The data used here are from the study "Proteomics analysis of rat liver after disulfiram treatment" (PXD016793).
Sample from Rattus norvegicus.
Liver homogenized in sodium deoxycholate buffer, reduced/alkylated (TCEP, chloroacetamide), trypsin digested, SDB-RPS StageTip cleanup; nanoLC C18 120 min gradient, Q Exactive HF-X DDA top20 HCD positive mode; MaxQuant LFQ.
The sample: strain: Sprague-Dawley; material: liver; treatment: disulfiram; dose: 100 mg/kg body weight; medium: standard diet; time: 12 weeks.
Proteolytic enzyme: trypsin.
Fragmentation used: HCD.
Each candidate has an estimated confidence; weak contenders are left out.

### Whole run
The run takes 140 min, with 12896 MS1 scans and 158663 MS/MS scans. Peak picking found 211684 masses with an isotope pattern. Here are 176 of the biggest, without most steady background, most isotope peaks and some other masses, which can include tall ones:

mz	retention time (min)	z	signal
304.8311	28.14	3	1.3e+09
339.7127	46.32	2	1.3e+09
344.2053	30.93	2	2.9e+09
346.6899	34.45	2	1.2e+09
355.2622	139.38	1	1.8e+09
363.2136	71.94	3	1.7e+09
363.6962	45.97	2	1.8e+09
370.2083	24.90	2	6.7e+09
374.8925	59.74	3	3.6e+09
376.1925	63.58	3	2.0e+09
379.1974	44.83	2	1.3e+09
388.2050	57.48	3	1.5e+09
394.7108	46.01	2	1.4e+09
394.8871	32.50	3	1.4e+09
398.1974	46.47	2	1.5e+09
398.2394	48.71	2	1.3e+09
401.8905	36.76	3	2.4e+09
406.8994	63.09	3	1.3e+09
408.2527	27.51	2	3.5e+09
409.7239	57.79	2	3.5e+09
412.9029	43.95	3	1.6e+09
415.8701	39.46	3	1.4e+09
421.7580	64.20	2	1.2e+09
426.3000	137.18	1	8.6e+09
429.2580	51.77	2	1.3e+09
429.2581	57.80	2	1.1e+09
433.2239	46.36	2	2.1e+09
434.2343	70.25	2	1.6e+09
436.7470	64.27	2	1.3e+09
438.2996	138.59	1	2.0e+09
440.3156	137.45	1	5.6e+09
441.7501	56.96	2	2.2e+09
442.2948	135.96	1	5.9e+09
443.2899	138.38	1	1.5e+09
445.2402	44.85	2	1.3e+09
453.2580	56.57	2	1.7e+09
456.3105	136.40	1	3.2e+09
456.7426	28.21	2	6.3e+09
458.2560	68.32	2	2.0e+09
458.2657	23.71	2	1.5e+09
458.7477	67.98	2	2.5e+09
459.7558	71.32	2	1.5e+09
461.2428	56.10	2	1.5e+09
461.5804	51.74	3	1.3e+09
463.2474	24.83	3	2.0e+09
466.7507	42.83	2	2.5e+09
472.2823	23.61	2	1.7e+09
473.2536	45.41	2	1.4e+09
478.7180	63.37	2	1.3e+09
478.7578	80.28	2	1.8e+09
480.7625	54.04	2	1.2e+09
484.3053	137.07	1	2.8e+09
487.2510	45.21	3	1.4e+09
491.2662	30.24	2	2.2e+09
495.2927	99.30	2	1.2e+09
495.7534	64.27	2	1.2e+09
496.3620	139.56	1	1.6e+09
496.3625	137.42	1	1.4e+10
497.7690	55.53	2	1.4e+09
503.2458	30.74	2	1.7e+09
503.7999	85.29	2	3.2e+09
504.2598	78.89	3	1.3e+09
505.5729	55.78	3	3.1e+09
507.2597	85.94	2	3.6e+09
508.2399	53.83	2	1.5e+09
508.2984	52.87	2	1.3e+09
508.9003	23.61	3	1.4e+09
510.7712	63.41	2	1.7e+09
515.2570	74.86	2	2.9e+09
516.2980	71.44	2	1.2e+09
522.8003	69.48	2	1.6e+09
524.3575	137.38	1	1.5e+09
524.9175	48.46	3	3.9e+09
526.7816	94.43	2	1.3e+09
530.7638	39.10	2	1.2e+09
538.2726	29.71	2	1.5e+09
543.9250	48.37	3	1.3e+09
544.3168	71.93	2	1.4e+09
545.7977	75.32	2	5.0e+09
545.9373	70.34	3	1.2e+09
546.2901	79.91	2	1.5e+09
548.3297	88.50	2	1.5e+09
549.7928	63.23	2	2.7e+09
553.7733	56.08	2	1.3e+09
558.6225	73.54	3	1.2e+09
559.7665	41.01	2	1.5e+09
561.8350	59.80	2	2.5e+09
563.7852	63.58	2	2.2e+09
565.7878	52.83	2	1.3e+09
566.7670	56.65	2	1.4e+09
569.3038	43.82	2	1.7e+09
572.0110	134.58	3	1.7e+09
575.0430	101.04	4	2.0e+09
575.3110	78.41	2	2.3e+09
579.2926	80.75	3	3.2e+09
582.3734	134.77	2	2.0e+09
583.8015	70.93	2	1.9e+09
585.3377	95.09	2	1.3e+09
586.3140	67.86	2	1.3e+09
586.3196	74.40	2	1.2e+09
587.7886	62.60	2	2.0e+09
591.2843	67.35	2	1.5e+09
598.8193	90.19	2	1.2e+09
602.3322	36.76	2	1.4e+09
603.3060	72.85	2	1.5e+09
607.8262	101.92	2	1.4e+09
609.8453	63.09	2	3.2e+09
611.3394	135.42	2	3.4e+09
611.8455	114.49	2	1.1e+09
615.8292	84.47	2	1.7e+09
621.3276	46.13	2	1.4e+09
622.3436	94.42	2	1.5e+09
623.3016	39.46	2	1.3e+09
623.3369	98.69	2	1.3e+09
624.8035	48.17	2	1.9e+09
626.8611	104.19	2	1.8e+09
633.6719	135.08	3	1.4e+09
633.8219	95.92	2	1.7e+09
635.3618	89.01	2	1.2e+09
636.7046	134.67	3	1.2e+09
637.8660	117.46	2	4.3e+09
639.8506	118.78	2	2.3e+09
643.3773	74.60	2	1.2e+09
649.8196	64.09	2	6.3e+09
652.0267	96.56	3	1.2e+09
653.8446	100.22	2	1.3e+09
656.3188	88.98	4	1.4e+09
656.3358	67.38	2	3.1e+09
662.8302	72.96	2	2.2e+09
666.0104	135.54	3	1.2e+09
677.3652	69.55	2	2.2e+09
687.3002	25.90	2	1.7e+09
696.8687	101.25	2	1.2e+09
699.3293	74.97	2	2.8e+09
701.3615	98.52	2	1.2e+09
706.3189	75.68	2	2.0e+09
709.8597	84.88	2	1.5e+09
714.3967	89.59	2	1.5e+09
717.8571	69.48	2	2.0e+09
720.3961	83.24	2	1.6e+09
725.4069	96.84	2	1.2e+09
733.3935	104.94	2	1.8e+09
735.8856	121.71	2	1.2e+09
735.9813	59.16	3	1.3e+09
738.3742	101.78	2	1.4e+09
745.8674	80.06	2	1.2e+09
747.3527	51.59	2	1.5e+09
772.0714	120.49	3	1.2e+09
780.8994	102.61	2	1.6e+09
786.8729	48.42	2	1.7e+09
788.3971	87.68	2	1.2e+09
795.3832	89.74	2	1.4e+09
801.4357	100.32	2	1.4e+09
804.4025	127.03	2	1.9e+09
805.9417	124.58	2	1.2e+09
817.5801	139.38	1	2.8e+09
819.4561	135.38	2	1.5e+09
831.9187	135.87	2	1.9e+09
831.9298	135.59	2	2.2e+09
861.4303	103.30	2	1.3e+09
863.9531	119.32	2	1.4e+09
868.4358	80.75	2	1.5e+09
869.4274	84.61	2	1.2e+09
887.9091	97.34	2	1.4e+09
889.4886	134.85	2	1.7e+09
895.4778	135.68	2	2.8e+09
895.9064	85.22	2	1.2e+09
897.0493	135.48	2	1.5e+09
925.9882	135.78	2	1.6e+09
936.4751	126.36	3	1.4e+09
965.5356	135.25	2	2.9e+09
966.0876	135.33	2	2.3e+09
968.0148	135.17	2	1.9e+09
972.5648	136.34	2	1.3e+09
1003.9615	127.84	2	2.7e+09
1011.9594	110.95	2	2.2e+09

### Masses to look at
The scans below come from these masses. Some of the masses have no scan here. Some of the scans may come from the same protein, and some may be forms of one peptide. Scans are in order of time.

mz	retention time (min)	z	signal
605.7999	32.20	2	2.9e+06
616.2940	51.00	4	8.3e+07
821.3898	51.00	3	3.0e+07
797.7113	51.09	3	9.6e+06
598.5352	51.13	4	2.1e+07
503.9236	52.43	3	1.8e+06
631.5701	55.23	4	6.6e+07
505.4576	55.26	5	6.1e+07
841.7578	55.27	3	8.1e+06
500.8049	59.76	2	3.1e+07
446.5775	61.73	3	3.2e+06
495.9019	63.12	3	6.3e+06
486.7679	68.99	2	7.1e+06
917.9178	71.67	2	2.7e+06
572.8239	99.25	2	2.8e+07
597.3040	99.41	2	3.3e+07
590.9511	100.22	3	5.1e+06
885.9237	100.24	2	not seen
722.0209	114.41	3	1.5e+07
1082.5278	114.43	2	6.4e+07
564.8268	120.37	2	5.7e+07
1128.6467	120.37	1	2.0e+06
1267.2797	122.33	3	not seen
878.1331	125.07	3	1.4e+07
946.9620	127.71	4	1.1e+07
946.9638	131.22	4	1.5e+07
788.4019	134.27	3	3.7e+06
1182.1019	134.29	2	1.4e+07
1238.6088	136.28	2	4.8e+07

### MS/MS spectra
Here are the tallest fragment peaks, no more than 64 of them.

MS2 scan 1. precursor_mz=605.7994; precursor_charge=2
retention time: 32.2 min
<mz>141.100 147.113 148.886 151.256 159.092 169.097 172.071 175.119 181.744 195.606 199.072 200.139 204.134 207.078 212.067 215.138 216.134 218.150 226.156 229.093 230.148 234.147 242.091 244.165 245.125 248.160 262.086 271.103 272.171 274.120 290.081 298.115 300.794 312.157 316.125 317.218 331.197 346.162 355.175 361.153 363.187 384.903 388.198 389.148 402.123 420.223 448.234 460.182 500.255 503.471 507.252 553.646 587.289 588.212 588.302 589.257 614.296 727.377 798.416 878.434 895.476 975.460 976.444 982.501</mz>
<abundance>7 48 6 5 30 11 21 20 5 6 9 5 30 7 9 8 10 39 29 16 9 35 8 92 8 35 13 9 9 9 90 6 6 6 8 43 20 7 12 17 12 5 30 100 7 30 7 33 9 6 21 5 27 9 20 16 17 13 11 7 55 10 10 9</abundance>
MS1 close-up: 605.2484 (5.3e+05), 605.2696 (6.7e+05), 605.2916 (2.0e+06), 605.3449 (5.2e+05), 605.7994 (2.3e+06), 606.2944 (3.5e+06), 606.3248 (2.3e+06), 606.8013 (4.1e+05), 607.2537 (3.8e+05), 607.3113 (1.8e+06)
ID: NGGSPALNNNPR (99%)
Protein: Phospholipid phosphatase 3 (Plpp3, P97544)
Matched peaks: b2 = 172.071, y1 = 175.119, b3-NH3 = 212.067, b3 = 229.093, y2 = 272.171, b4-H2O = 298.115, b4 = 316.125, y8^2 = 448.234, y4 = 500.255, y5 = 614.296, y6 = 727.377, y7 = 798.416, y8-NH3 = 878.434, y8 = 895.476, y9 = 982.501

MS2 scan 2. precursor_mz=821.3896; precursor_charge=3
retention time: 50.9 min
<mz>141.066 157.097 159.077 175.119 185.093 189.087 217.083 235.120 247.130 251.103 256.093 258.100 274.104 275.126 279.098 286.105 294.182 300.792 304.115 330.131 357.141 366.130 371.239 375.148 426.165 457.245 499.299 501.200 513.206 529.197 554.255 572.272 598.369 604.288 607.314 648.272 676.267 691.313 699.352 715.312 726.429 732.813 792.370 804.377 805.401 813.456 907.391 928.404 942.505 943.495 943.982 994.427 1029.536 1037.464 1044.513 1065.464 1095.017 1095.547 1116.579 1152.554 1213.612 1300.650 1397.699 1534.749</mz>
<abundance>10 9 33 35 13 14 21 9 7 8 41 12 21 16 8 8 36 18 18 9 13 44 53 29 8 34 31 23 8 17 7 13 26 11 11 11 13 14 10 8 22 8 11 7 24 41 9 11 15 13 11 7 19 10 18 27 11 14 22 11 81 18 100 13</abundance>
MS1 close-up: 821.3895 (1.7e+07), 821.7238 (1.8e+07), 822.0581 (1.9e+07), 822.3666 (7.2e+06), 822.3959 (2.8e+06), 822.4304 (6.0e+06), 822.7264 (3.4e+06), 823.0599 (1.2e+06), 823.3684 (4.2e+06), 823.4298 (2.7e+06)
ID: ASDTSDTLHHPSPSSESQVQPVR (99%)
Protein: Guanidino acid hydrolase, mitochondrial (Agmat, Q0D2L3)
Matched peaks: b2-H2O = 141.066, internal-PS-CO = 157.097, b2 = 159.077, y1 = 175.119, internal-PS = 185.093, internal-TS = 189.087, internal-DT = 217.083, internal-HP = 235.120, internal-HH-CO = 247.130, b3-H2O = 256.093, b3 = 274.104, internal-HH = 275.126, internal-SDT-H2O = 286.105, internal-SDT = 304.115, b4-H2O = 357.141, y3 = 371.239, b4 = 375.148, y4 = 499.299, y5 = 598.369, y11^2 = 607.314, y13^2 = 699.352, y6 = 726.429, y7 = 813.456, b9 = 928.404, y8 = 942.505, y17^2 = 943.495, y9 = 1029.536, b20-H2O^2 = 1037.464, y19^2 = 1044.513, b10 = 1065.464, y20^2 = 1095.017, y10 = 1116.579, y21^2 = 1152.554, y11 = 1213.612, y12 = 1300.650, y13 = 1397.699, y14 = 1534.749

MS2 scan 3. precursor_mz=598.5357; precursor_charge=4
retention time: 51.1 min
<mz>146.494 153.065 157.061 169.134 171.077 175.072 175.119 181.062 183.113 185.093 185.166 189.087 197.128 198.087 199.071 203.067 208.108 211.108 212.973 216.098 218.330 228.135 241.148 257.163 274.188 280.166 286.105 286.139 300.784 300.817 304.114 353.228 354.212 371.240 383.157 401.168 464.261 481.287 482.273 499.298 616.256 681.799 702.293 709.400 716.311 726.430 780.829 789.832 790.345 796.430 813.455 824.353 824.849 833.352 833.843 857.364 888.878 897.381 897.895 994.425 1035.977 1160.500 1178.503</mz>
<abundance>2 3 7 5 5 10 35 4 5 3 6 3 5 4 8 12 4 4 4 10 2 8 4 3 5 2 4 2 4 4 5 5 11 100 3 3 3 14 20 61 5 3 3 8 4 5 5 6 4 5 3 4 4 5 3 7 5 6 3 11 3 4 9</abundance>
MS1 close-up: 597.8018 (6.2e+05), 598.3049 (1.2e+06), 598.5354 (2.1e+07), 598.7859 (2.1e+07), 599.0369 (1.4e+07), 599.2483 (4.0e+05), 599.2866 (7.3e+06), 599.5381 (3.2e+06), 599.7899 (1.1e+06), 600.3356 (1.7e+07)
Compared with scan 2, this peptide measures about 71.03 Da lighter. The peaks in common include that scan's y1, y3, y4, y6 and y7. Shifted by that mass: scan 2's b3 to 203.067 (b2 here), b4 to 304.114 (b3 here), b9 to 857.364 (b8 here), b10 to 994.425 (b9 here).
ID: SDTSDTLHHPSPSSESQVQPVR (99%)
Protein: Guanidino acid hydrolase, mitochondrial (Agmat, Q0D2L3)
Matched peaks: internal-PV-CO = 169.134, internal-TS-H2O = 171.077, a2 = 175.072, y1 = 175.119, internal-PS = 185.093, internal-TS = 189.087, internal-PV = 197.128, internal-SQ-H2O = 198.087, b2 = 203.067, internal-SQ = 216.098, internal-QV = 228.135, y2-NH3 = 257.163, y2 = 274.188, b3-H2O = 286.105, b3 = 304.114, y3-H2O = 353.228, y3-NH3 = 354.212, y3 = 371.240, internal-PSSE = 401.168, y4-H2O = 481.287, y4-NH3 = 482.273, y4 = 499.298, internal-PSSESQ = 616.256, b13^2 = 681.799, b7-H2O = 702.293, y6-NH3 = 709.400, b14-H2O^2 = 716.311, y6 = 726.430, b15-H2O^2 = 780.829, b15^2 = 789.832, y7-NH3 = 796.430, y7 = 813.455, b16-H2O^2 = 824.353, b16-H2O^2+i = 824.849, b16^2 = 833.352, b8 = 857.364, b17-NH3^2 = 888.878, b17^2 = 897.381, b9 = 994.425, b11-H2O = 1160.500, b11 = 1178.503

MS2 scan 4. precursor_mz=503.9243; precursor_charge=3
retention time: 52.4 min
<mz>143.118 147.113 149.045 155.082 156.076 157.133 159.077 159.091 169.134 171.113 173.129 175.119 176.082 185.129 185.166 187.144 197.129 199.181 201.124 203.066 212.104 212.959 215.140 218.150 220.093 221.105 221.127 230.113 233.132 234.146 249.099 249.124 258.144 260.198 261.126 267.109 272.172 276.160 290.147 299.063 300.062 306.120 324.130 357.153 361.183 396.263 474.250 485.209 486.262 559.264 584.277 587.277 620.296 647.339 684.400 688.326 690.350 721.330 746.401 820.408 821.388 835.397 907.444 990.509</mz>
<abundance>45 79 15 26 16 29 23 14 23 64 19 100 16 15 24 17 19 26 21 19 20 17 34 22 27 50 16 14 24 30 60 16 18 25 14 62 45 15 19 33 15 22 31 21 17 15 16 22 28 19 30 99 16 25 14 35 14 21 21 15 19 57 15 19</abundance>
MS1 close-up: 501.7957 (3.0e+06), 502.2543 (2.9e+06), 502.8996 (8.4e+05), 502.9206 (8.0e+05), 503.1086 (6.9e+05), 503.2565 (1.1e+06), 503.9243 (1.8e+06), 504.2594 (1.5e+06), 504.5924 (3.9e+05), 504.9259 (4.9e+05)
ID: EHGPVGLVHVGAHSN (99%)
Protein: Guanidino acid hydrolase, mitochondrial (Agmat, Q0D2L3)
Matched peaks: y2-NH3 = 203.066, y2 = 220.093, b2-H2O = 249.099, b2 = 267.109, b3-H2O = 306.120, b3 = 324.130, y3 = 357.153, y5 = 485.209, b6-H2O = 559.264, y6 = 584.277, b7 = 690.350, y7 = 721.330, y8 = 820.408, y10 = 990.509

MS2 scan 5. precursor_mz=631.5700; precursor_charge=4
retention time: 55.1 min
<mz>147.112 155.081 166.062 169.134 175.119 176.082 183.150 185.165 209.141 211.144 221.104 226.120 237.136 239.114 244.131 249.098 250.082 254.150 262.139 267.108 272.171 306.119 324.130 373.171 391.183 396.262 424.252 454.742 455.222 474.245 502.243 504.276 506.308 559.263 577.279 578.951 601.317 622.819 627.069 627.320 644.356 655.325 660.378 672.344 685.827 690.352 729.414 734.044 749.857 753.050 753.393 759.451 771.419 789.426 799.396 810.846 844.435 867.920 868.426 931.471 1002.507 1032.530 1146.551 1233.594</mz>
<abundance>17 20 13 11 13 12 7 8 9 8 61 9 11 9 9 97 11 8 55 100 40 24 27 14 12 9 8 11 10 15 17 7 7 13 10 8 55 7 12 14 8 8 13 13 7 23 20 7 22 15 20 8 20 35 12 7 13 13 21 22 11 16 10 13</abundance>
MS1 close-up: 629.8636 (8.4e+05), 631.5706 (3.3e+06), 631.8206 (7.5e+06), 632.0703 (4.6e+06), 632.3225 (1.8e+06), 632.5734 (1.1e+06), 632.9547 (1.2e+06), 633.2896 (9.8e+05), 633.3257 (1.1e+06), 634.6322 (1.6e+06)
Compared with scan 4, the neutral mass is about 1013.50 Da heavier. The peaks in common include that scan's b2, b3 and b7. Shifted by that mass: that scan's y2 to 1233.594 (y11 here).
ID: EHGPVGLVHVGAHSNTSDKPLEDK (99%)
Protein: Guanidino acid hydrolase, mitochondrial (Agmat, Q0D2L3)
Matched peaks: y1 = 147.112, internal-GP = 155.081, internal-PL-CO = 183.150, internal-VH-CO = 209.141, internal-PL = 211.144, internal-VH = 237.136, a2 = 239.114, y2-H2O = 244.131, b2-H2O = 249.098, internal-GPV = 254.150, y2 = 262.139, b2 = 267.108, b3-H2O = 306.119, b3 = 324.130, y3-H2O = 373.171, y3 = 391.183, b9-H2O^2 = 454.742, b5-H2O = 502.243, b6-H2O = 559.263, b6 = 577.279, y16^3 = 578.951, y5 = 601.317, parent-H2O^4 = 627.069, parent-NH3^4 = 627.320, b7-H2O = 672.344, y12^2 = 685.827, b7 = 690.352, y6 = 729.414, y21^3 = 734.044, y14^2 = 749.857, y22^3 = 753.050, b8-H2O = 771.419, b8 = 789.426, y15^2 = 799.396, y7 = 844.435, y16^2 = 867.920, y16^2+i = 868.426, y8 = 931.471, y19^2 = 1002.507, y9 = 1032.530, y10 = 1146.551, y11 = 1233.594

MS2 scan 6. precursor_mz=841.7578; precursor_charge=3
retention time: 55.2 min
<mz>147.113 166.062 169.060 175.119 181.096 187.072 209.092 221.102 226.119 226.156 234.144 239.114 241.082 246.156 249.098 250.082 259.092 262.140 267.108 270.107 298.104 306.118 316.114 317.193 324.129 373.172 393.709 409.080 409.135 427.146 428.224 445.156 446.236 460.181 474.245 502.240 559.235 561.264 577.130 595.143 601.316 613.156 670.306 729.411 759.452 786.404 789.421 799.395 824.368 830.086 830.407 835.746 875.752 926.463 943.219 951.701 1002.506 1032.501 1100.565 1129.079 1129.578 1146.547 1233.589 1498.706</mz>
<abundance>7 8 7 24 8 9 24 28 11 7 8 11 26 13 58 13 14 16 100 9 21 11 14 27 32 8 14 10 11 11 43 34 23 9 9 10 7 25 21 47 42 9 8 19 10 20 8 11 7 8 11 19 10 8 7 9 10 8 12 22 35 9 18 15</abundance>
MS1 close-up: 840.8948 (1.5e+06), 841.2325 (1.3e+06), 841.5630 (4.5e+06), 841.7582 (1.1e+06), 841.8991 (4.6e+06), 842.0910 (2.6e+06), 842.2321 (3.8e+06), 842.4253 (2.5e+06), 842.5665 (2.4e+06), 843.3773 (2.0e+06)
The same neutral mass as scan 5, in a different charge state and at about the same time. The peaks in common include that scan's b8, y1, y2, y5, y6, y11, y15^2 and y19^2.
ID: EHGPVGLVHVGAHSNTSDKPLEDK (99%)
Protein: Guanidino acid hydrolase, mitochondrial (Agmat, Q0D2L3)
Matched peaks: y1 = 147.113, a2 = 239.114, b2-H2O = 249.098, y2 = 262.140, b2 = 267.108, b3-H2O = 306.118, b3 = 324.129, y3-H2O = 373.172, b5-H2O = 502.240, y5 = 601.316, y6 = 729.411, b8 = 789.421, y15^2 = 799.395, parent-H2O^3 = 835.746, y19^2 = 1002.506, y21^2 = 1100.565, y22^2 = 1129.079, y22^2+i = 1129.578, y11 = 1233.589, y14 = 1498.706

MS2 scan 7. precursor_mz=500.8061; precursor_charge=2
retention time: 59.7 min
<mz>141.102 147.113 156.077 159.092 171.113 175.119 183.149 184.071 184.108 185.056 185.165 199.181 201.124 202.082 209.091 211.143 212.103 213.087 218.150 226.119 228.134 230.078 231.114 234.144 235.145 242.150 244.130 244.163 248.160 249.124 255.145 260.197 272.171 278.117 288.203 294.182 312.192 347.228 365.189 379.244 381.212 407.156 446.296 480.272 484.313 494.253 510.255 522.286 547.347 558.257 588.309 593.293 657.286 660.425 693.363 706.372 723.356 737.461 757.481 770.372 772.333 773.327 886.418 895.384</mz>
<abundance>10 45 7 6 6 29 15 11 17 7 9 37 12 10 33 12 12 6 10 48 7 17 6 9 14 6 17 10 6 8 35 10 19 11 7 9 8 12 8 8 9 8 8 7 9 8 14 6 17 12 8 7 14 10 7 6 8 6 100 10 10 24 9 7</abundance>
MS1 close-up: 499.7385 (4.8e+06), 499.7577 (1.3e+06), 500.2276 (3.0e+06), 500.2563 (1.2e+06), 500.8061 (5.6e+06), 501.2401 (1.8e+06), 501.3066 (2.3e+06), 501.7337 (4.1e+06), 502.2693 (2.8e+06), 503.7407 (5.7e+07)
ID: DKPLTVSLK (99%)
Protein: G kinase-anchoring protein 1 (Gkap1, Q5XIG5)
Matched peaks: y1 = 147.113, b2-H2O = 226.119, b2 = 244.130, y2 = 260.197, internal-PLT-H2O = 294.182, internal-PLT = 312.192, y3 = 347.228, y7^2 = 379.244, y4 = 446.296, y5 = 547.347, y6 = 660.425, y7 = 757.481

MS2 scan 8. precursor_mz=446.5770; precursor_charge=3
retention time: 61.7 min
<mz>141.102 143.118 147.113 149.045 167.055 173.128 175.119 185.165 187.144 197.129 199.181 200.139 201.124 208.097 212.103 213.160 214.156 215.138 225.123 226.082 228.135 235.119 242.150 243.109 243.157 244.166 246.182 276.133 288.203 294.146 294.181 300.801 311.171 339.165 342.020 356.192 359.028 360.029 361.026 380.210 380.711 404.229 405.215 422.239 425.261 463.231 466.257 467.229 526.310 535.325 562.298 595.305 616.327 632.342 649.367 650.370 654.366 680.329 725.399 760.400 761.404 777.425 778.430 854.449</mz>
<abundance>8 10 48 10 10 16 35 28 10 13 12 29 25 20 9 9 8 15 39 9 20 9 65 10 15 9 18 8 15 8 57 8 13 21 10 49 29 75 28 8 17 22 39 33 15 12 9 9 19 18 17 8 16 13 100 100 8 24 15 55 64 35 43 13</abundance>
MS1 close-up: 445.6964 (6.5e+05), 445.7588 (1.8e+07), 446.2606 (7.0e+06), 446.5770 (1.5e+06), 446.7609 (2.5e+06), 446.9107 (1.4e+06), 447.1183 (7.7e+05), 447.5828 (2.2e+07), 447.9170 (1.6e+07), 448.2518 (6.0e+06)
ID: QELLEAQTHIR (90%)
Protein: Dehydrogenase/reductase SDR family member 11 (Dhrs11, G3V978)
Matched peaks: y1 = 175.119, y2 = 288.203, y3 = 425.261, y4 = 526.310, b5-H2O = 595.305, y5 = 654.366, y6 = 725.399, y7 = 854.449

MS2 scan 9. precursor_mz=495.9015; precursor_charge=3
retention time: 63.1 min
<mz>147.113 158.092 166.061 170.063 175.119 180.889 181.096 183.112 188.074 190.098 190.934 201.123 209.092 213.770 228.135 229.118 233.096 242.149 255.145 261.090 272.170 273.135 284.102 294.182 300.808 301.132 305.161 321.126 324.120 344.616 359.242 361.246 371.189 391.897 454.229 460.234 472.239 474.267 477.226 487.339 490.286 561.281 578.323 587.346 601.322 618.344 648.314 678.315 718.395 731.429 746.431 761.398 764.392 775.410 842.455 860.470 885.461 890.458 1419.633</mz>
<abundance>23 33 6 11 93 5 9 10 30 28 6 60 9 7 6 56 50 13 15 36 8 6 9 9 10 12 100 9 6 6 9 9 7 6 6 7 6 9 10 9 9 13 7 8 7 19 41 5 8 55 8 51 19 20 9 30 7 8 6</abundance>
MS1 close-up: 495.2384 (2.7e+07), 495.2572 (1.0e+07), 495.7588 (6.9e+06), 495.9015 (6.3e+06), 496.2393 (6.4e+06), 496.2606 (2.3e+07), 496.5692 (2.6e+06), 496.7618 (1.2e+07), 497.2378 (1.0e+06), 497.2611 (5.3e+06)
ID: YHADSHGMLDLAR (99%)
Protein: Acyl-CoA thioesterase 4 (Acot4, D3ZIQ1)
Matched peaks: y1-NH3 = 158.092, y1 = 175.119, a2 = 273.135, y5^2 = 294.182, b2 = 301.132, y3 = 359.242, y4 = 474.267, y5 = 587.346, y6 = 718.395, y7 = 775.410

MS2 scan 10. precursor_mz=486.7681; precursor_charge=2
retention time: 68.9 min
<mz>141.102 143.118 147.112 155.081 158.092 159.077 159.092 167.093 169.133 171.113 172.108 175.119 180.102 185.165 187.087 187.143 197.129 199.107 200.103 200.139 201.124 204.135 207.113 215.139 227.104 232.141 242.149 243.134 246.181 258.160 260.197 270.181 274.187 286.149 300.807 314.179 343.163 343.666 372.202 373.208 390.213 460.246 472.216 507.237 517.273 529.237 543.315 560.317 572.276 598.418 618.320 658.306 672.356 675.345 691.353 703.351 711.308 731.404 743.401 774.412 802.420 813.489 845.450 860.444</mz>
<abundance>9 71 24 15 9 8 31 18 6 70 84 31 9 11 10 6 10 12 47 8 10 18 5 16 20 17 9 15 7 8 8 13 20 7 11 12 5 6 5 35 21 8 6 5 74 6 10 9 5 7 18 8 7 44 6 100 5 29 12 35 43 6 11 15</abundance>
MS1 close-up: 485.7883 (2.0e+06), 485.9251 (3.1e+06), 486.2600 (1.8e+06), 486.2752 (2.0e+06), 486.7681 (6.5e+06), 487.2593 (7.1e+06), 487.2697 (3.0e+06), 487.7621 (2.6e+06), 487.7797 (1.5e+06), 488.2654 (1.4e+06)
ID: AVVWGGEVR (99%)
Protein: Acyl-CoA thioesterase 4 (Acot4, D3ZIQ1)
Matched peaks: a2 = 143.118, y1-NH3 = 158.092, immonium W = 159.092, b2 = 171.113, y1 = 175.119, b3 = 270.181, y2 = 274.187, internal-GGEV = 343.163, y6-NH3^2 = 343.666, y4 = 460.246, y5 = 517.273, y6 = 703.351, y7 = 802.420

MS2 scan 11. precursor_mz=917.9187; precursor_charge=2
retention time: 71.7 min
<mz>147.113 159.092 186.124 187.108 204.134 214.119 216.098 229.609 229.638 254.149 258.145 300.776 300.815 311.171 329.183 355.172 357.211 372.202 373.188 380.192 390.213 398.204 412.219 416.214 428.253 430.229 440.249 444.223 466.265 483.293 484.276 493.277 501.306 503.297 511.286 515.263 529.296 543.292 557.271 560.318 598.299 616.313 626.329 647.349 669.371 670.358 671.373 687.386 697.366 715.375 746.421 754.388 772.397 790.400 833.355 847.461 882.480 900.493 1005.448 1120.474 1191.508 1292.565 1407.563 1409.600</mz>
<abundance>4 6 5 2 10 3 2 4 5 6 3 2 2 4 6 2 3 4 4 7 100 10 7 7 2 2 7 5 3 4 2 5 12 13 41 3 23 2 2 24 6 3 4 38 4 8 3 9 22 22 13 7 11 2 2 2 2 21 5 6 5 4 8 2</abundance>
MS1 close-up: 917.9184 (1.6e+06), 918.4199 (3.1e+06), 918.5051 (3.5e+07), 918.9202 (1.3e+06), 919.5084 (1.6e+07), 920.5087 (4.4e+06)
ID: ITNVDTADTATYYC(+57.02)AR (90%)
Protein: Igh-6 protein (Igh-6, Q569B3)
Matched peaks: b3-H2O = 311.171, b3 = 329.183, b4 = 428.253, b7 = 715.375, y6 = 833.355, y8 = 1005.448, y9 = 1120.474, y10 = 1191.508, y11 = 1292.565, y12 = 1407.563

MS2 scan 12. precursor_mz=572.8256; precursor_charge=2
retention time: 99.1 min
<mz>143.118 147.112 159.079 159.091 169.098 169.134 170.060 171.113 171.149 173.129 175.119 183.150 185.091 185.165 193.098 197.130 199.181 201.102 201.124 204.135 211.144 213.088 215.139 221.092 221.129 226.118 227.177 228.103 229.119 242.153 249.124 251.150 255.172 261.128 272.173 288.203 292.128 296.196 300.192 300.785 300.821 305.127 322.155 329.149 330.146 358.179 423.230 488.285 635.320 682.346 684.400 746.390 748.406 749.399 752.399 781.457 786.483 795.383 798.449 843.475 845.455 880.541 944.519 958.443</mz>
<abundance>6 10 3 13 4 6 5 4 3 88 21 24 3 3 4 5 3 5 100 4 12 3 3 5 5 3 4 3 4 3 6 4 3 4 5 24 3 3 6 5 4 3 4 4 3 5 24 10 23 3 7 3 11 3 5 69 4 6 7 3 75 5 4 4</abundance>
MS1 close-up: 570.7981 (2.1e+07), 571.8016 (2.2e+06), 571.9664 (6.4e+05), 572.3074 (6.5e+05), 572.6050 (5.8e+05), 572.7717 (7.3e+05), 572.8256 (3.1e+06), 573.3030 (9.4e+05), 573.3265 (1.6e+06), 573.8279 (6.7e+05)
ID: SLVPLM(+15.99)AEIR (99%)
Protein: Guanidino acid hydrolase, mitochondrial (Agmat, Q0D2L3)
Matched peaks: internal-VP-CO = 169.134, a2 = 173.129, y1 = 175.119, internal-PL-CO = 183.150, internal-VP = 197.130, b2 = 201.124, internal-PL = 211.144, internal-LM(+15.99) = 261.128, y2 = 288.203, b3 = 300.192, internal-PLM(+15.99) = 358.179, y7^2 = 423.230, y4 = 488.285, y5 = 635.320, y6-CH4SO = 684.400, y6 = 748.406, y7-CH4SO = 781.457, y7 = 845.455, y8 = 944.519

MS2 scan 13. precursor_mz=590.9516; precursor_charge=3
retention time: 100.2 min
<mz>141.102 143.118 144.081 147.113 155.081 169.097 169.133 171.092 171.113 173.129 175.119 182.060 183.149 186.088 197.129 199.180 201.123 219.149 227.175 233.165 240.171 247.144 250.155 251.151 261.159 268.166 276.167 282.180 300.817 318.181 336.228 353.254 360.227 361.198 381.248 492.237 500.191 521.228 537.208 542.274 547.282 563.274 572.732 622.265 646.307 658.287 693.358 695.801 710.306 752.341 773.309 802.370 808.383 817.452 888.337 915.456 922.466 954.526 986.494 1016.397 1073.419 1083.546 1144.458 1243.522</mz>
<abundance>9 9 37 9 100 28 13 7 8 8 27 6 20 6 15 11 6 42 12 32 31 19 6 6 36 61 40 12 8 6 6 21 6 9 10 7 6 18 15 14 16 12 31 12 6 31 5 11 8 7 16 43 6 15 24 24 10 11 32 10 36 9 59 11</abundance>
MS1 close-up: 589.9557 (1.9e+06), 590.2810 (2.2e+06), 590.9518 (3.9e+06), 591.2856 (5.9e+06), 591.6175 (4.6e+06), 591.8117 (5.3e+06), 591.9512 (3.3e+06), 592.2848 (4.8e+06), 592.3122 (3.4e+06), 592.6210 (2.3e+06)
ID: GPILFVAGQDDHC(+57.02)WR (99%)
Protein: Acyl-CoA thioesterase 4 (Acot4, D3ZIQ1)
Matched peaks: internal-VA-CO = 143.118, b2 = 155.081, internal-VA = 171.113, y1 = 175.119, internal-GQ = 186.088, internal-IL-CO = 199.180, internal-FV-CO = 219.149, internal-IL = 227.175, internal-LF-CO = 233.165, a3 = 240.171, internal-FV = 247.144, b3-H2O = 250.155, internal-LF = 261.159, b3 = 268.166, internal-FVA = 318.181, a4 = 353.254, internal-LFV = 360.227, y2 = 361.198, b4 = 381.248, y7-NH3^2 = 500.191, y3 = 521.228, y8^2 = 537.208, y9^2 = 572.732, y10^2 = 622.265, y4 = 658.287, y11^2 = 695.801, y12^2 = 752.341, y5 = 773.309, y6 = 888.337, y7 = 1016.397, y8 = 1073.419, y9 = 1144.458, y10 = 1243.522

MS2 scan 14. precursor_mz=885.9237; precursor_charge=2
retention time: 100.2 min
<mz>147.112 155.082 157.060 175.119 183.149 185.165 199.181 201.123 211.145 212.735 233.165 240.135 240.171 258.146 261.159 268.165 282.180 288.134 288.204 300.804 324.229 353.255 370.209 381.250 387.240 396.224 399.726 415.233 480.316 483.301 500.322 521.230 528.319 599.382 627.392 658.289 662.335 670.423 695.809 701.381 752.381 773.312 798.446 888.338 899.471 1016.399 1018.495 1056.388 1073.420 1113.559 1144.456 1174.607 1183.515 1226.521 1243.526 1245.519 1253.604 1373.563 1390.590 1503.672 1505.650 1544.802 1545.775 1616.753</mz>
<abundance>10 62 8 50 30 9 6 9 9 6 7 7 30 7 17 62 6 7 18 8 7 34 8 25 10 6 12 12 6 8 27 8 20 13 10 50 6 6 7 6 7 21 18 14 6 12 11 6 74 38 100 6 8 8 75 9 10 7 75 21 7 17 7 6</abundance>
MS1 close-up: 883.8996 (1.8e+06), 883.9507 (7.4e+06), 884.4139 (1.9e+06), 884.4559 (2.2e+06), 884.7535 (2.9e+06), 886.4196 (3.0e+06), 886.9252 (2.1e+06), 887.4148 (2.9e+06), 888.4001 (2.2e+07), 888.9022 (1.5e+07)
The same neutral mass as scan 13, in a different charge state and at about the same time. Recurring here: that scan's y4, y5, y6, y7, y8, y9, y10 and y11^2.
ID: GPILFVAGQDDHC(+57.02)WR (99%)
Protein: Acyl-CoA thioesterase 4 (Acot4, D3ZIQ1)
Matched peaks: b2 = 155.082, y1 = 175.119, internal-PI-CO = 183.149, internal-PI = 211.145, internal-LF-CO = 233.165, a3 = 240.171, internal-LF = 261.159, b3 = 268.165, internal-PIL = 324.229, a4 = 353.255, b4 = 381.250, a5 = 500.322, y3 = 521.230, b5 = 528.319, b6 = 627.392, y4 = 658.289, y11^2 = 695.809, y5 = 773.312, y6 = 888.338, y7 = 1016.399, y8-NH3 = 1056.388, y8 = 1073.420, b11 = 1113.559, y9 = 1144.456, y10 = 1243.526, y11-NH3 = 1373.563, y11 = 1390.590, y12 = 1503.672, y13 = 1616.753

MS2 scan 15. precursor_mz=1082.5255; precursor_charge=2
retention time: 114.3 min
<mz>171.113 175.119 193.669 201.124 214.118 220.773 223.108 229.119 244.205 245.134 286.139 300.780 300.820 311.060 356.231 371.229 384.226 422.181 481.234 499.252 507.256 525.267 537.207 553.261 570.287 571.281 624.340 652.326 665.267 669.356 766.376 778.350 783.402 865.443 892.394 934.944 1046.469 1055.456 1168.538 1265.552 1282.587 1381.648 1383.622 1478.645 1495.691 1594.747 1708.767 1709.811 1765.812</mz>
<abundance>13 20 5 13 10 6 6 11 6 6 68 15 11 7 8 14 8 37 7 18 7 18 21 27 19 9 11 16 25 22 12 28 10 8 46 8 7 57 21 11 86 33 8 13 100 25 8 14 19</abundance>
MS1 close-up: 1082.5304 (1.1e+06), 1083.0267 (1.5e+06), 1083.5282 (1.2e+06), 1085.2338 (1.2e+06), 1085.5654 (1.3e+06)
ID: VADLGNVNVNLYNLQDSC(+57.02)R (99%)
Protein: Guanidino acid hydrolase, mitochondrial (Agmat, Q0D2L3)
Matched peaks: b2 = 171.113, y1 = 175.119, internal-DL-CO = 201.124, internal-NV = 214.118, internal-DL = 229.119, b3 = 286.139, internal-LGNV = 384.226, y3 = 422.181, y4 = 537.207, b6-NH3 = 553.261, b6 = 570.287, b7-NH3 = 652.326, y5 = 665.267, b7 = 669.356, b8-NH3 = 766.376, y6 = 778.350, b8 = 783.402, b9-NH3 = 865.443, y7 = 892.394, y8 = 1055.456, y9 = 1168.538, y10-NH3 = 1265.552, y10 = 1282.587, y11 = 1381.648, y12 = 1495.691, y13 = 1594.747, y15 = 1765.812

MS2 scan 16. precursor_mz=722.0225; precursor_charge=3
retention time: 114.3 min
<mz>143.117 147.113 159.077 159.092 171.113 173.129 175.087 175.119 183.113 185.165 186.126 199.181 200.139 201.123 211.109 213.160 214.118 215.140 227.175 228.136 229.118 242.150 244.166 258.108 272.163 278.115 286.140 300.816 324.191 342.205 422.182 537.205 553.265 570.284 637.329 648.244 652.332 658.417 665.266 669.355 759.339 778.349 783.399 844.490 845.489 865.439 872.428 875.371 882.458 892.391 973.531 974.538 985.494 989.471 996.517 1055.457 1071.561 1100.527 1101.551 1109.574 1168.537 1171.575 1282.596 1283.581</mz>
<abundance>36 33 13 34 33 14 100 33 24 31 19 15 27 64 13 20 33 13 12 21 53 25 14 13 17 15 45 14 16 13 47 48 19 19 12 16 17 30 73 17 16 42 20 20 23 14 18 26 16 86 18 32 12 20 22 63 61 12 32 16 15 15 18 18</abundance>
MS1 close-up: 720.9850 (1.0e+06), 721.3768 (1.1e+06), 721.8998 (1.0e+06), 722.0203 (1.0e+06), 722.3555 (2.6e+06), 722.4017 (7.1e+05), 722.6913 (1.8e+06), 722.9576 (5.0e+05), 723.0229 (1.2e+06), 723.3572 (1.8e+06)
The same neutral mass as scan 15, at another charge and at about the same time. Shared peaks include scan 15's y3, y4, y5, y6, y7, y8, y9 and y10.
ID: VADLGNVNVNLYNLQDSC(+57.02)R (99%)
Protein: Guanidino acid hydrolase, mitochondrial (Agmat, Q0D2L3)
Matched peaks: a2 = 143.117, b2 = 171.113, y1 = 175.119, internal-NL-CO = 200.139, internal-DL-CO = 201.123, internal-NV = 214.118, internal-NL = 228.136, internal-DL = 229.118, internal-LQ = 242.150, internal-YN = 278.115, b3 = 286.140, y3 = 422.182, y4 = 537.205, b6-NH3 = 553.265, b6 = 570.284, y5-NH3 = 648.244, b7-NH3 = 652.332, y5 = 665.266, b7 = 669.355, y6 = 778.349, b8 = 783.399, b9-NH3 = 865.439, y7-NH3 = 875.371, b9 = 882.458, y7 = 892.391, b10 = 996.517, y8 = 1055.457, y9 = 1168.537, y10 = 1282.596

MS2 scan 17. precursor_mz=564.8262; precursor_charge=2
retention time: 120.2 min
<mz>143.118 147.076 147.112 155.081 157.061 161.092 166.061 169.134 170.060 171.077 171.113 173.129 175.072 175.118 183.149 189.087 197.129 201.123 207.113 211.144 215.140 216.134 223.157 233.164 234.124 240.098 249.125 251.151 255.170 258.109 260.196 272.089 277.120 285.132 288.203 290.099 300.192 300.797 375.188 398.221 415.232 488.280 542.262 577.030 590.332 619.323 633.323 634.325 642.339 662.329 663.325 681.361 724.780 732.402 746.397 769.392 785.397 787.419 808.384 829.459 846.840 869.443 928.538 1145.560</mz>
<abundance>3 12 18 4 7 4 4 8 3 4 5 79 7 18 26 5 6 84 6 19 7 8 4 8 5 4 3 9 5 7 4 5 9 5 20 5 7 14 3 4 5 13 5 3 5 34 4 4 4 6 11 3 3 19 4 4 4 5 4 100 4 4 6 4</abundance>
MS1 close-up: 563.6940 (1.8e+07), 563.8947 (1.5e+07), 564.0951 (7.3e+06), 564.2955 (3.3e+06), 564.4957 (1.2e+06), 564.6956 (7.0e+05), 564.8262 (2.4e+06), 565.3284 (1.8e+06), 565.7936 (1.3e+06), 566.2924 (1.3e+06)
Relative to scan 12, this peptide measures about 16.00 Da lighter. The peaks in common include that scan's b2, b3, y1, y2 and y4. Shifted by that mass, divided by the ion's charge: that scan's y5 to 619.323, y6 to 732.402, y7 to 829.459, y7^2 to 415.232, y8 to 928.538.
ID: SLVPLMAEIR (99%)
Protein: Guanidino acid hydrolase, mitochondrial (Agmat, Q0D2L3)
Matched peaks: internal-VP-CO = 169.134, a2 = 173.129, y1 = 175.118, internal-PL-CO = 183.149, internal-VP = 197.129, b2 = 201.123, internal-PL = 211.144, y2 = 288.203, b3 = 300.192, y7^2 = 415.232, y4 = 488.280, internal-PLMAE = 542.262, y5 = 619.323, y6 = 732.402, y7 = 829.459, y8 = 928.538

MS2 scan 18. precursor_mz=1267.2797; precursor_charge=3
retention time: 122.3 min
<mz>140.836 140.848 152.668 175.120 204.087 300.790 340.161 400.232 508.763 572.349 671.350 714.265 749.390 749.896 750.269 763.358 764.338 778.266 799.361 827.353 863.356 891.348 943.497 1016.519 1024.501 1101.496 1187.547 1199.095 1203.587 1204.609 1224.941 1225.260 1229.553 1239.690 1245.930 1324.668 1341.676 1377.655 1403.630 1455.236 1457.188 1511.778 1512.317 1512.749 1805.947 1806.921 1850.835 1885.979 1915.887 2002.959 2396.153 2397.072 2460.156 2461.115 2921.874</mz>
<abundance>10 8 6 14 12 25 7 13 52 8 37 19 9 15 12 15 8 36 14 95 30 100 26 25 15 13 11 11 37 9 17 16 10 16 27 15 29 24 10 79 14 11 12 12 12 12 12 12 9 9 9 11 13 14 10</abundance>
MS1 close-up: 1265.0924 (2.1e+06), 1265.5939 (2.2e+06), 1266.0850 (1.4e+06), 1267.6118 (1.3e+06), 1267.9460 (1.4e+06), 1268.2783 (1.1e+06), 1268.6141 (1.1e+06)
ID: VC(+57.02)SM(+15.99)M(+15.99)HLPLQSSPEGLDAAFVGVPLDTGTSNRPGAR (90%)
Protein: Guanidino acid hydrolase, mitochondrial (Agmat, Q0D2L3)
Matched peaks: y1 = 175.120, y4 = 400.232, y10^2 = 508.763, y13^2 = 671.350, b6-CH4SO = 714.265, y15^2 = 749.390, y15^2+i = 749.896, a6 = 750.269, b6 = 778.266, b7-CH4SO = 827.353, a7 = 863.356, b7 = 891.348, y19^2 = 943.497, y10 = 1016.519, b9 = 1101.496, y24^2 = 1199.095, b10 = 1229.553, y13-NH3 = 1324.668, y13 = 1341.676, y29^2 = 1455.236, y30^2 = 1511.778, b17-CH4SO = 1850.835, y19 = 1885.979

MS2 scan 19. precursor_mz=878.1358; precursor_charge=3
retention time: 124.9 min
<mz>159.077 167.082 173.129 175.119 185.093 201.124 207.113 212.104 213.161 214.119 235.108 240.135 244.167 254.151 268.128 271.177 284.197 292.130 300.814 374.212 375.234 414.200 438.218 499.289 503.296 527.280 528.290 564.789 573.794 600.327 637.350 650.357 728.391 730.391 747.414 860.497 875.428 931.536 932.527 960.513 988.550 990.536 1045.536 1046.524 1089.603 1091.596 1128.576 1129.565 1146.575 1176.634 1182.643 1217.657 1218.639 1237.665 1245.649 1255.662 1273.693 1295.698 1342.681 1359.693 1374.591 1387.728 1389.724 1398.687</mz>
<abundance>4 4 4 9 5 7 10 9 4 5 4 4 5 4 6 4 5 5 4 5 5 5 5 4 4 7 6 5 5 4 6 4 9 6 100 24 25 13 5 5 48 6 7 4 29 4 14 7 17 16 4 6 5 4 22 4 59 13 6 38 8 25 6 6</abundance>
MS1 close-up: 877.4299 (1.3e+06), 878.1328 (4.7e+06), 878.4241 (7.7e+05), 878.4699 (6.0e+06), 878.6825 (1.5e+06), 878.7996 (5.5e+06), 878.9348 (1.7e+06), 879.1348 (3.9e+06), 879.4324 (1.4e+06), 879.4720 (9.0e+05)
ID: IREESLM(+15.99)LGTVNPSTGALPFQSLR (90%)
Protein: Guanidino acid hydrolase, mitochondrial (Agmat, Q0D2L3)
Matched peaks: internal-GT = 159.077, internal-PS-H2O = 167.082, internal-SL-CO = 173.129, y1 = 175.119, internal-PS = 185.093, internal-SL = 201.124, internal-NP = 212.104, internal-VN = 214.119, y2-NH3 = 271.177, y6^2 = 374.212, y3 = 375.234, internal-PSTGA = 414.200, b7^2 = 438.218, y4 = 503.296, internal-PSTGAL = 527.280, b10-H2O^2 = 564.789, b10^2 = 573.794, y12^2 = 637.350, y5 = 650.357, b6 = 728.391, y6-NH3 = 730.391, y6 = 747.414, y7 = 860.497, b7 = 875.428, y8 = 931.536, y9 = 988.550, b9 = 1045.536, y10 = 1089.603, b10-H2O = 1128.576, b21^2 = 1129.565, b10 = 1146.575, y11 = 1176.634, a11 = 1217.657, b11 = 1245.649, y12 = 1273.693, b12-CH4SO = 1295.698, b12 = 1359.693, y13 = 1387.728

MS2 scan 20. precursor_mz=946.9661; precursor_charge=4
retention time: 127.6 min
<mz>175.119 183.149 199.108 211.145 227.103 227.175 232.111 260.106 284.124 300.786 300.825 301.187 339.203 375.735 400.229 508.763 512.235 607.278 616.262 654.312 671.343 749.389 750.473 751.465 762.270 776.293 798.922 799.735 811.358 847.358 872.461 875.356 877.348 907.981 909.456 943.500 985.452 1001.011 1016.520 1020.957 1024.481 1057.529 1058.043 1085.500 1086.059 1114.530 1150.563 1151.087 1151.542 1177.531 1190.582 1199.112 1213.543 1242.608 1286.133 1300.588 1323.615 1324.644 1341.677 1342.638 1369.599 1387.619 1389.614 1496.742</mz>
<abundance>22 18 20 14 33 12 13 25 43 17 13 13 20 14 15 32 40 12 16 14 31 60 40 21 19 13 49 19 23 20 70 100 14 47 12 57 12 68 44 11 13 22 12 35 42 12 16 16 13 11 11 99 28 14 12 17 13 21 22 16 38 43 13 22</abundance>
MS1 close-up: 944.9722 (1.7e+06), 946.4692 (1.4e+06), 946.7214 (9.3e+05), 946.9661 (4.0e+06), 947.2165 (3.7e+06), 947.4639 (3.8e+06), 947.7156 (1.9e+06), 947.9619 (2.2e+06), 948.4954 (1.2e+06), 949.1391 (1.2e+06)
ID: VC(+57.02)SM(+15.99)MHLPLQSSPEGLDAAFVGVPLDTGTSNRPGAR via the M+1 peak (50%); alternatively VC(+57.02)SMM(+15.99)HLPLQSSPEGLDAAFVGVPLDTGTSNRPGAR via the M+1 peak (50%)
Localization is not certain.
Protein: Guanidino acid hydrolase, mitochondrial (Agmat, Q0D2L3)
Matched peaks, assuming the first: y1 = 175.119, internal-LP-CO = 183.149, internal-PE-CO = 199.108, internal-LP = 211.145, internal-PE = 227.103, a2 = 232.111, b2 = 260.106, internal-PEG = 284.124, internal-PLQ = 339.203, y4 = 400.229, y10^2 = 508.763, internal-PEGLD = 512.235, b10^2 = 607.278, y13^2 = 671.343, y15^2 = 749.389, b6 = 762.270, y16^2 = 798.922, y24^3 = 799.735, b7-CH4SO = 811.358, a7 = 847.358, y17^2 = 872.461, b7 = 875.356, y18^2 = 907.981, y19^2 = 943.500, b18^2 = 985.452, y20^2 = 1001.011, y10 = 1016.520, b19^2 = 1020.957, b9 = 1085.500, y22^2 = 1086.059, y11-NH3 = 1114.530, y23^2 = 1150.563, y24-NH3^2 = 1190.582, y24^2 = 1199.112, b10 = 1213.543, y25^2 = 1242.608, y26^2 = 1286.133, b11 = 1300.588, b12-CH4SO = 1323.615, y13-NH3 = 1324.644, y13 = 1341.677, b12-H2O = 1369.599, b12 = 1387.619

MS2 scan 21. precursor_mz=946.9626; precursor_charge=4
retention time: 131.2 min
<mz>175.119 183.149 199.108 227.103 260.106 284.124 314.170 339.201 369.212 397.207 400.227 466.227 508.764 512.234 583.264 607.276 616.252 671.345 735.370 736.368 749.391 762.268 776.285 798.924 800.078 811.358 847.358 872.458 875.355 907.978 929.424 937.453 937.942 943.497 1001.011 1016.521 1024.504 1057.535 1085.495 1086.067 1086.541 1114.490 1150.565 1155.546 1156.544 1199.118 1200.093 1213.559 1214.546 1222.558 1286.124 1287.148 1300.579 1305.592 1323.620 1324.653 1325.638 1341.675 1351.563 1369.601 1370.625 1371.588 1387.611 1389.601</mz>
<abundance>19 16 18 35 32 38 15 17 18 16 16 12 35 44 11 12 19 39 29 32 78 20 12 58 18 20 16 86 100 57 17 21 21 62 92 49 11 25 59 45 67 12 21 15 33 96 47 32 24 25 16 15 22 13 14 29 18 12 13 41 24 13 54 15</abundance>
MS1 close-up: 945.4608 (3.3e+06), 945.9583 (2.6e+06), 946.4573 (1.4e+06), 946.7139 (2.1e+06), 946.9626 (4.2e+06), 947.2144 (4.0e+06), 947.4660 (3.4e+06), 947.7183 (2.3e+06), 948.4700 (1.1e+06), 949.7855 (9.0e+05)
ID: VC(+57.02)SM(+15.99)MHLPLQSSPEGLDAAFVGVPLDTGTSNRPGAR via the M+1 peak (50%); alternatively VC(+57.02)SMM(+15.99)HLPLQSSPEGLDAAFVGVPLDTGTSNRPGAR via the M+1 peak (50%)
Localization is not certain.
Protein: Guanidino acid hydrolase, mitochondrial (Agmat, Q0D2L3)
Matched peaks, assuming the first: y1 = 175.119, internal-PE-CO = 199.108, internal-PE = 227.103, b2 = 260.106, internal-PEG = 284.124, internal-PLQ = 339.201, internal-PEGL = 397.207, y4 = 400.227, y10^2 = 508.764, internal-PEGLD = 512.234, b10^2 = 607.276, y13^2 = 671.345, y15^2 = 749.391, b6 = 762.268, y16^2 = 798.924, b7-CH4SO = 811.358, a7 = 847.358, y17^2 = 872.458, b7 = 875.355, y18^2 = 907.978, y19^2 = 943.497, y20^2 = 1001.011, y10 = 1016.521, b9 = 1085.495, y22^2 = 1086.067, y24^2 = 1199.118, b10 = 1213.559, y26^2 = 1286.124, b11 = 1300.579, b12-CH4SO = 1323.620, y13-NH3 = 1324.653, y13 = 1341.675, b12-H2O = 1369.601, b12 = 1387.611

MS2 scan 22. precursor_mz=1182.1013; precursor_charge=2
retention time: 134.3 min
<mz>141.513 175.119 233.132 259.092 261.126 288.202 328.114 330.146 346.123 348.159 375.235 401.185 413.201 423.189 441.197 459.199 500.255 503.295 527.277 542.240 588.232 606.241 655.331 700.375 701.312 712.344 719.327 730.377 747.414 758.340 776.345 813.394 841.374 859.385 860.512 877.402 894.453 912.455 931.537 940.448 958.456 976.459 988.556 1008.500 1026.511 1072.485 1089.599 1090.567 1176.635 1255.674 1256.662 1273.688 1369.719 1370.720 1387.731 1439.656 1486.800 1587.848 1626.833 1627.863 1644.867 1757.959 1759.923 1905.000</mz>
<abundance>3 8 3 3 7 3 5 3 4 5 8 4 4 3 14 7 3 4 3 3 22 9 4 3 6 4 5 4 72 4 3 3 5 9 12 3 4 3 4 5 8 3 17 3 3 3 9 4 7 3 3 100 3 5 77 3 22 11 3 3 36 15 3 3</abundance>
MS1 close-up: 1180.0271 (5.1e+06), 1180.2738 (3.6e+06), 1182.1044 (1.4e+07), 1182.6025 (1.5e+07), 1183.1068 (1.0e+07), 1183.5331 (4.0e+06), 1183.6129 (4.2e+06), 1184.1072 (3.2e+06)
Compared with scan 19, the neutral mass is about 269.20 Da lighter. The peaks in common include scan 19's y4, y6, y8, y9, y10, y11, y12 and y13. Moved by the same mass: scan 19's b7 to 606.241 (b5 here), b9 to 776.345 (b7 here), b11 to 976.459 (b9 here).
ID: EESLM(+15.99)LGTVNPSTGALPFQSLR (99%)
Protein: Guanidino acid hydrolase, mitochondrial (Agmat, Q0D2L3)
Matched peaks: y1 = 175.119, internal-LM(+15.99)-CO = 233.132, b2 = 259.092, internal-LM(+15.99) = 261.126, y2 = 288.202, b3-H2O = 328.114, internal-SLM(+15.99)-H2O = 330.146, b3 = 346.123, internal-SLM(+15.99) = 348.159, y3 = 375.235, b4-H2O = 441.197, y4 = 503.295, b5-H2O = 588.232, b5 = 606.241, b6-CH4SO = 655.331, b6-H2O = 701.312, b6 = 719.327, y6 = 747.414, b7-H2O = 758.340, b7 = 776.345, b8-CH4SO = 813.394, b8-H2O = 859.385, b8 = 877.402, y8 = 931.537, b9-H2O = 958.456, b9 = 976.459, y9 = 988.556, b10-CH4SO = 1026.511, y10 = 1089.599, y11 = 1176.635, y12-H2O = 1255.674, y12-NH3 = 1256.662, y12 = 1273.688, y13-H2O = 1369.719, y13 = 1387.731, y14 = 1486.800, y15 = 1587.848, y16 = 1644.867, y17 = 1757.959, y18 = 1905.000

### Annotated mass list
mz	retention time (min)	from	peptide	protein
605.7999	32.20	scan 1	NGGSPALNNNPR	Plpp3
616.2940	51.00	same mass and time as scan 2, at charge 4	ASDTSDTLHHPSPSSESQVQPVR	Agmat
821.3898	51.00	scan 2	ASDTSDTLHHPSPSSESQVQPVR	Agmat
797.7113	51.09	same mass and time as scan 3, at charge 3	SDTSDTLHHPSPSSESQVQPVR	Agmat
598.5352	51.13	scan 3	SDTSDTLHHPSPSSESQVQPVR	Agmat
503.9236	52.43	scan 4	EHGPVGLVHVGAHSN	Agmat
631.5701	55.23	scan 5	EHGPVGLVHVGAHSNTSDKPLEDK	Agmat
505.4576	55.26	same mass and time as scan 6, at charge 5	EHGPVGLVHVGAHSNTSDKPLEDK	Agmat
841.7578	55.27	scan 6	EHGPVGLVHVGAHSNTSDKPLEDK	Agmat
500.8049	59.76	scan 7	DKPLTVSLK	Gkap1
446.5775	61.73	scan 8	QELLEAQTHIR	Dhrs11
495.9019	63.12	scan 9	YHADSHGMLDLAR	Acot4
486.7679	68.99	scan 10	AVVWGGEVR	Acot4
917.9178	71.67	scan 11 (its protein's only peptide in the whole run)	ITNVDTADTATYYC(+57.02)AR	Igh-6 (rests on one peptide)
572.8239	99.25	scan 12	SLVPLM(+15.99)AEIR	Agmat
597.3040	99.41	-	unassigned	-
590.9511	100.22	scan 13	GPILFVAGQDDHC(+57.02)WR	Acot4
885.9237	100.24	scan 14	GPILFVAGQDDHC(+57.02)WR	Acot4
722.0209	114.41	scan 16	VADLGNVNVNLYNLQDSC(+57.02)R	Agmat
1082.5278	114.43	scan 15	VADLGNVNVNLYNLQDSC(+57.02)R	Agmat
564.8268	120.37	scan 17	SLVPLMAEIR	Agmat
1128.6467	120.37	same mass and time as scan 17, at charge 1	SLVPLMAEIR	Agmat
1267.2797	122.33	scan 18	VC(+57.02)SM(+15.99)M(+15.99)HLPLQSSPEGLDAAFVGVPLDTGTSNRPGAR	Agmat
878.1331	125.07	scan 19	IREESLM(+15.99)LGTVNPSTGALPFQSLR	Agmat
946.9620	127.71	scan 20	VC(+57.02)SM(+15.99)MHLPLQSSPEGLDAAFVGVPLDTGTSNRPGAR via the M+1 peak (site uncertain)	Agmat
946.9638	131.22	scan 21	VC(+57.02)SM(+15.99)MHLPLQSSPEGLDAAFVGVPLDTGTSNRPGAR via the M+1 peak (site uncertain)	Agmat
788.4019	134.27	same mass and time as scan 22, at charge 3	EESLM(+15.99)LGTVNPSTGALPFQSLR	Agmat
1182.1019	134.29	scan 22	EESLM(+15.99)LGTVNPSTGALPFQSLR	Agmat
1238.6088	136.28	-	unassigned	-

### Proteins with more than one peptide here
- Scans 2, 3, 4, 5, 6, 12, 15, 16, 17, 18, 19, 20, 21 and 22: 9 peptides of Guanidino acid hydrolase, mitochondrial (Agmat, Q0D2L3). These scans cover residues 34-92, 98-140, 176-199 and 255-264 of its 353 residues.
- Scans 9, 10, 13 and 14: 3 peptides of Acyl-CoA thioesterase 4 (Acot4, D3ZIQ1). These scans cover residues 122-134, 386-400 and 451-459 of its 491 residues.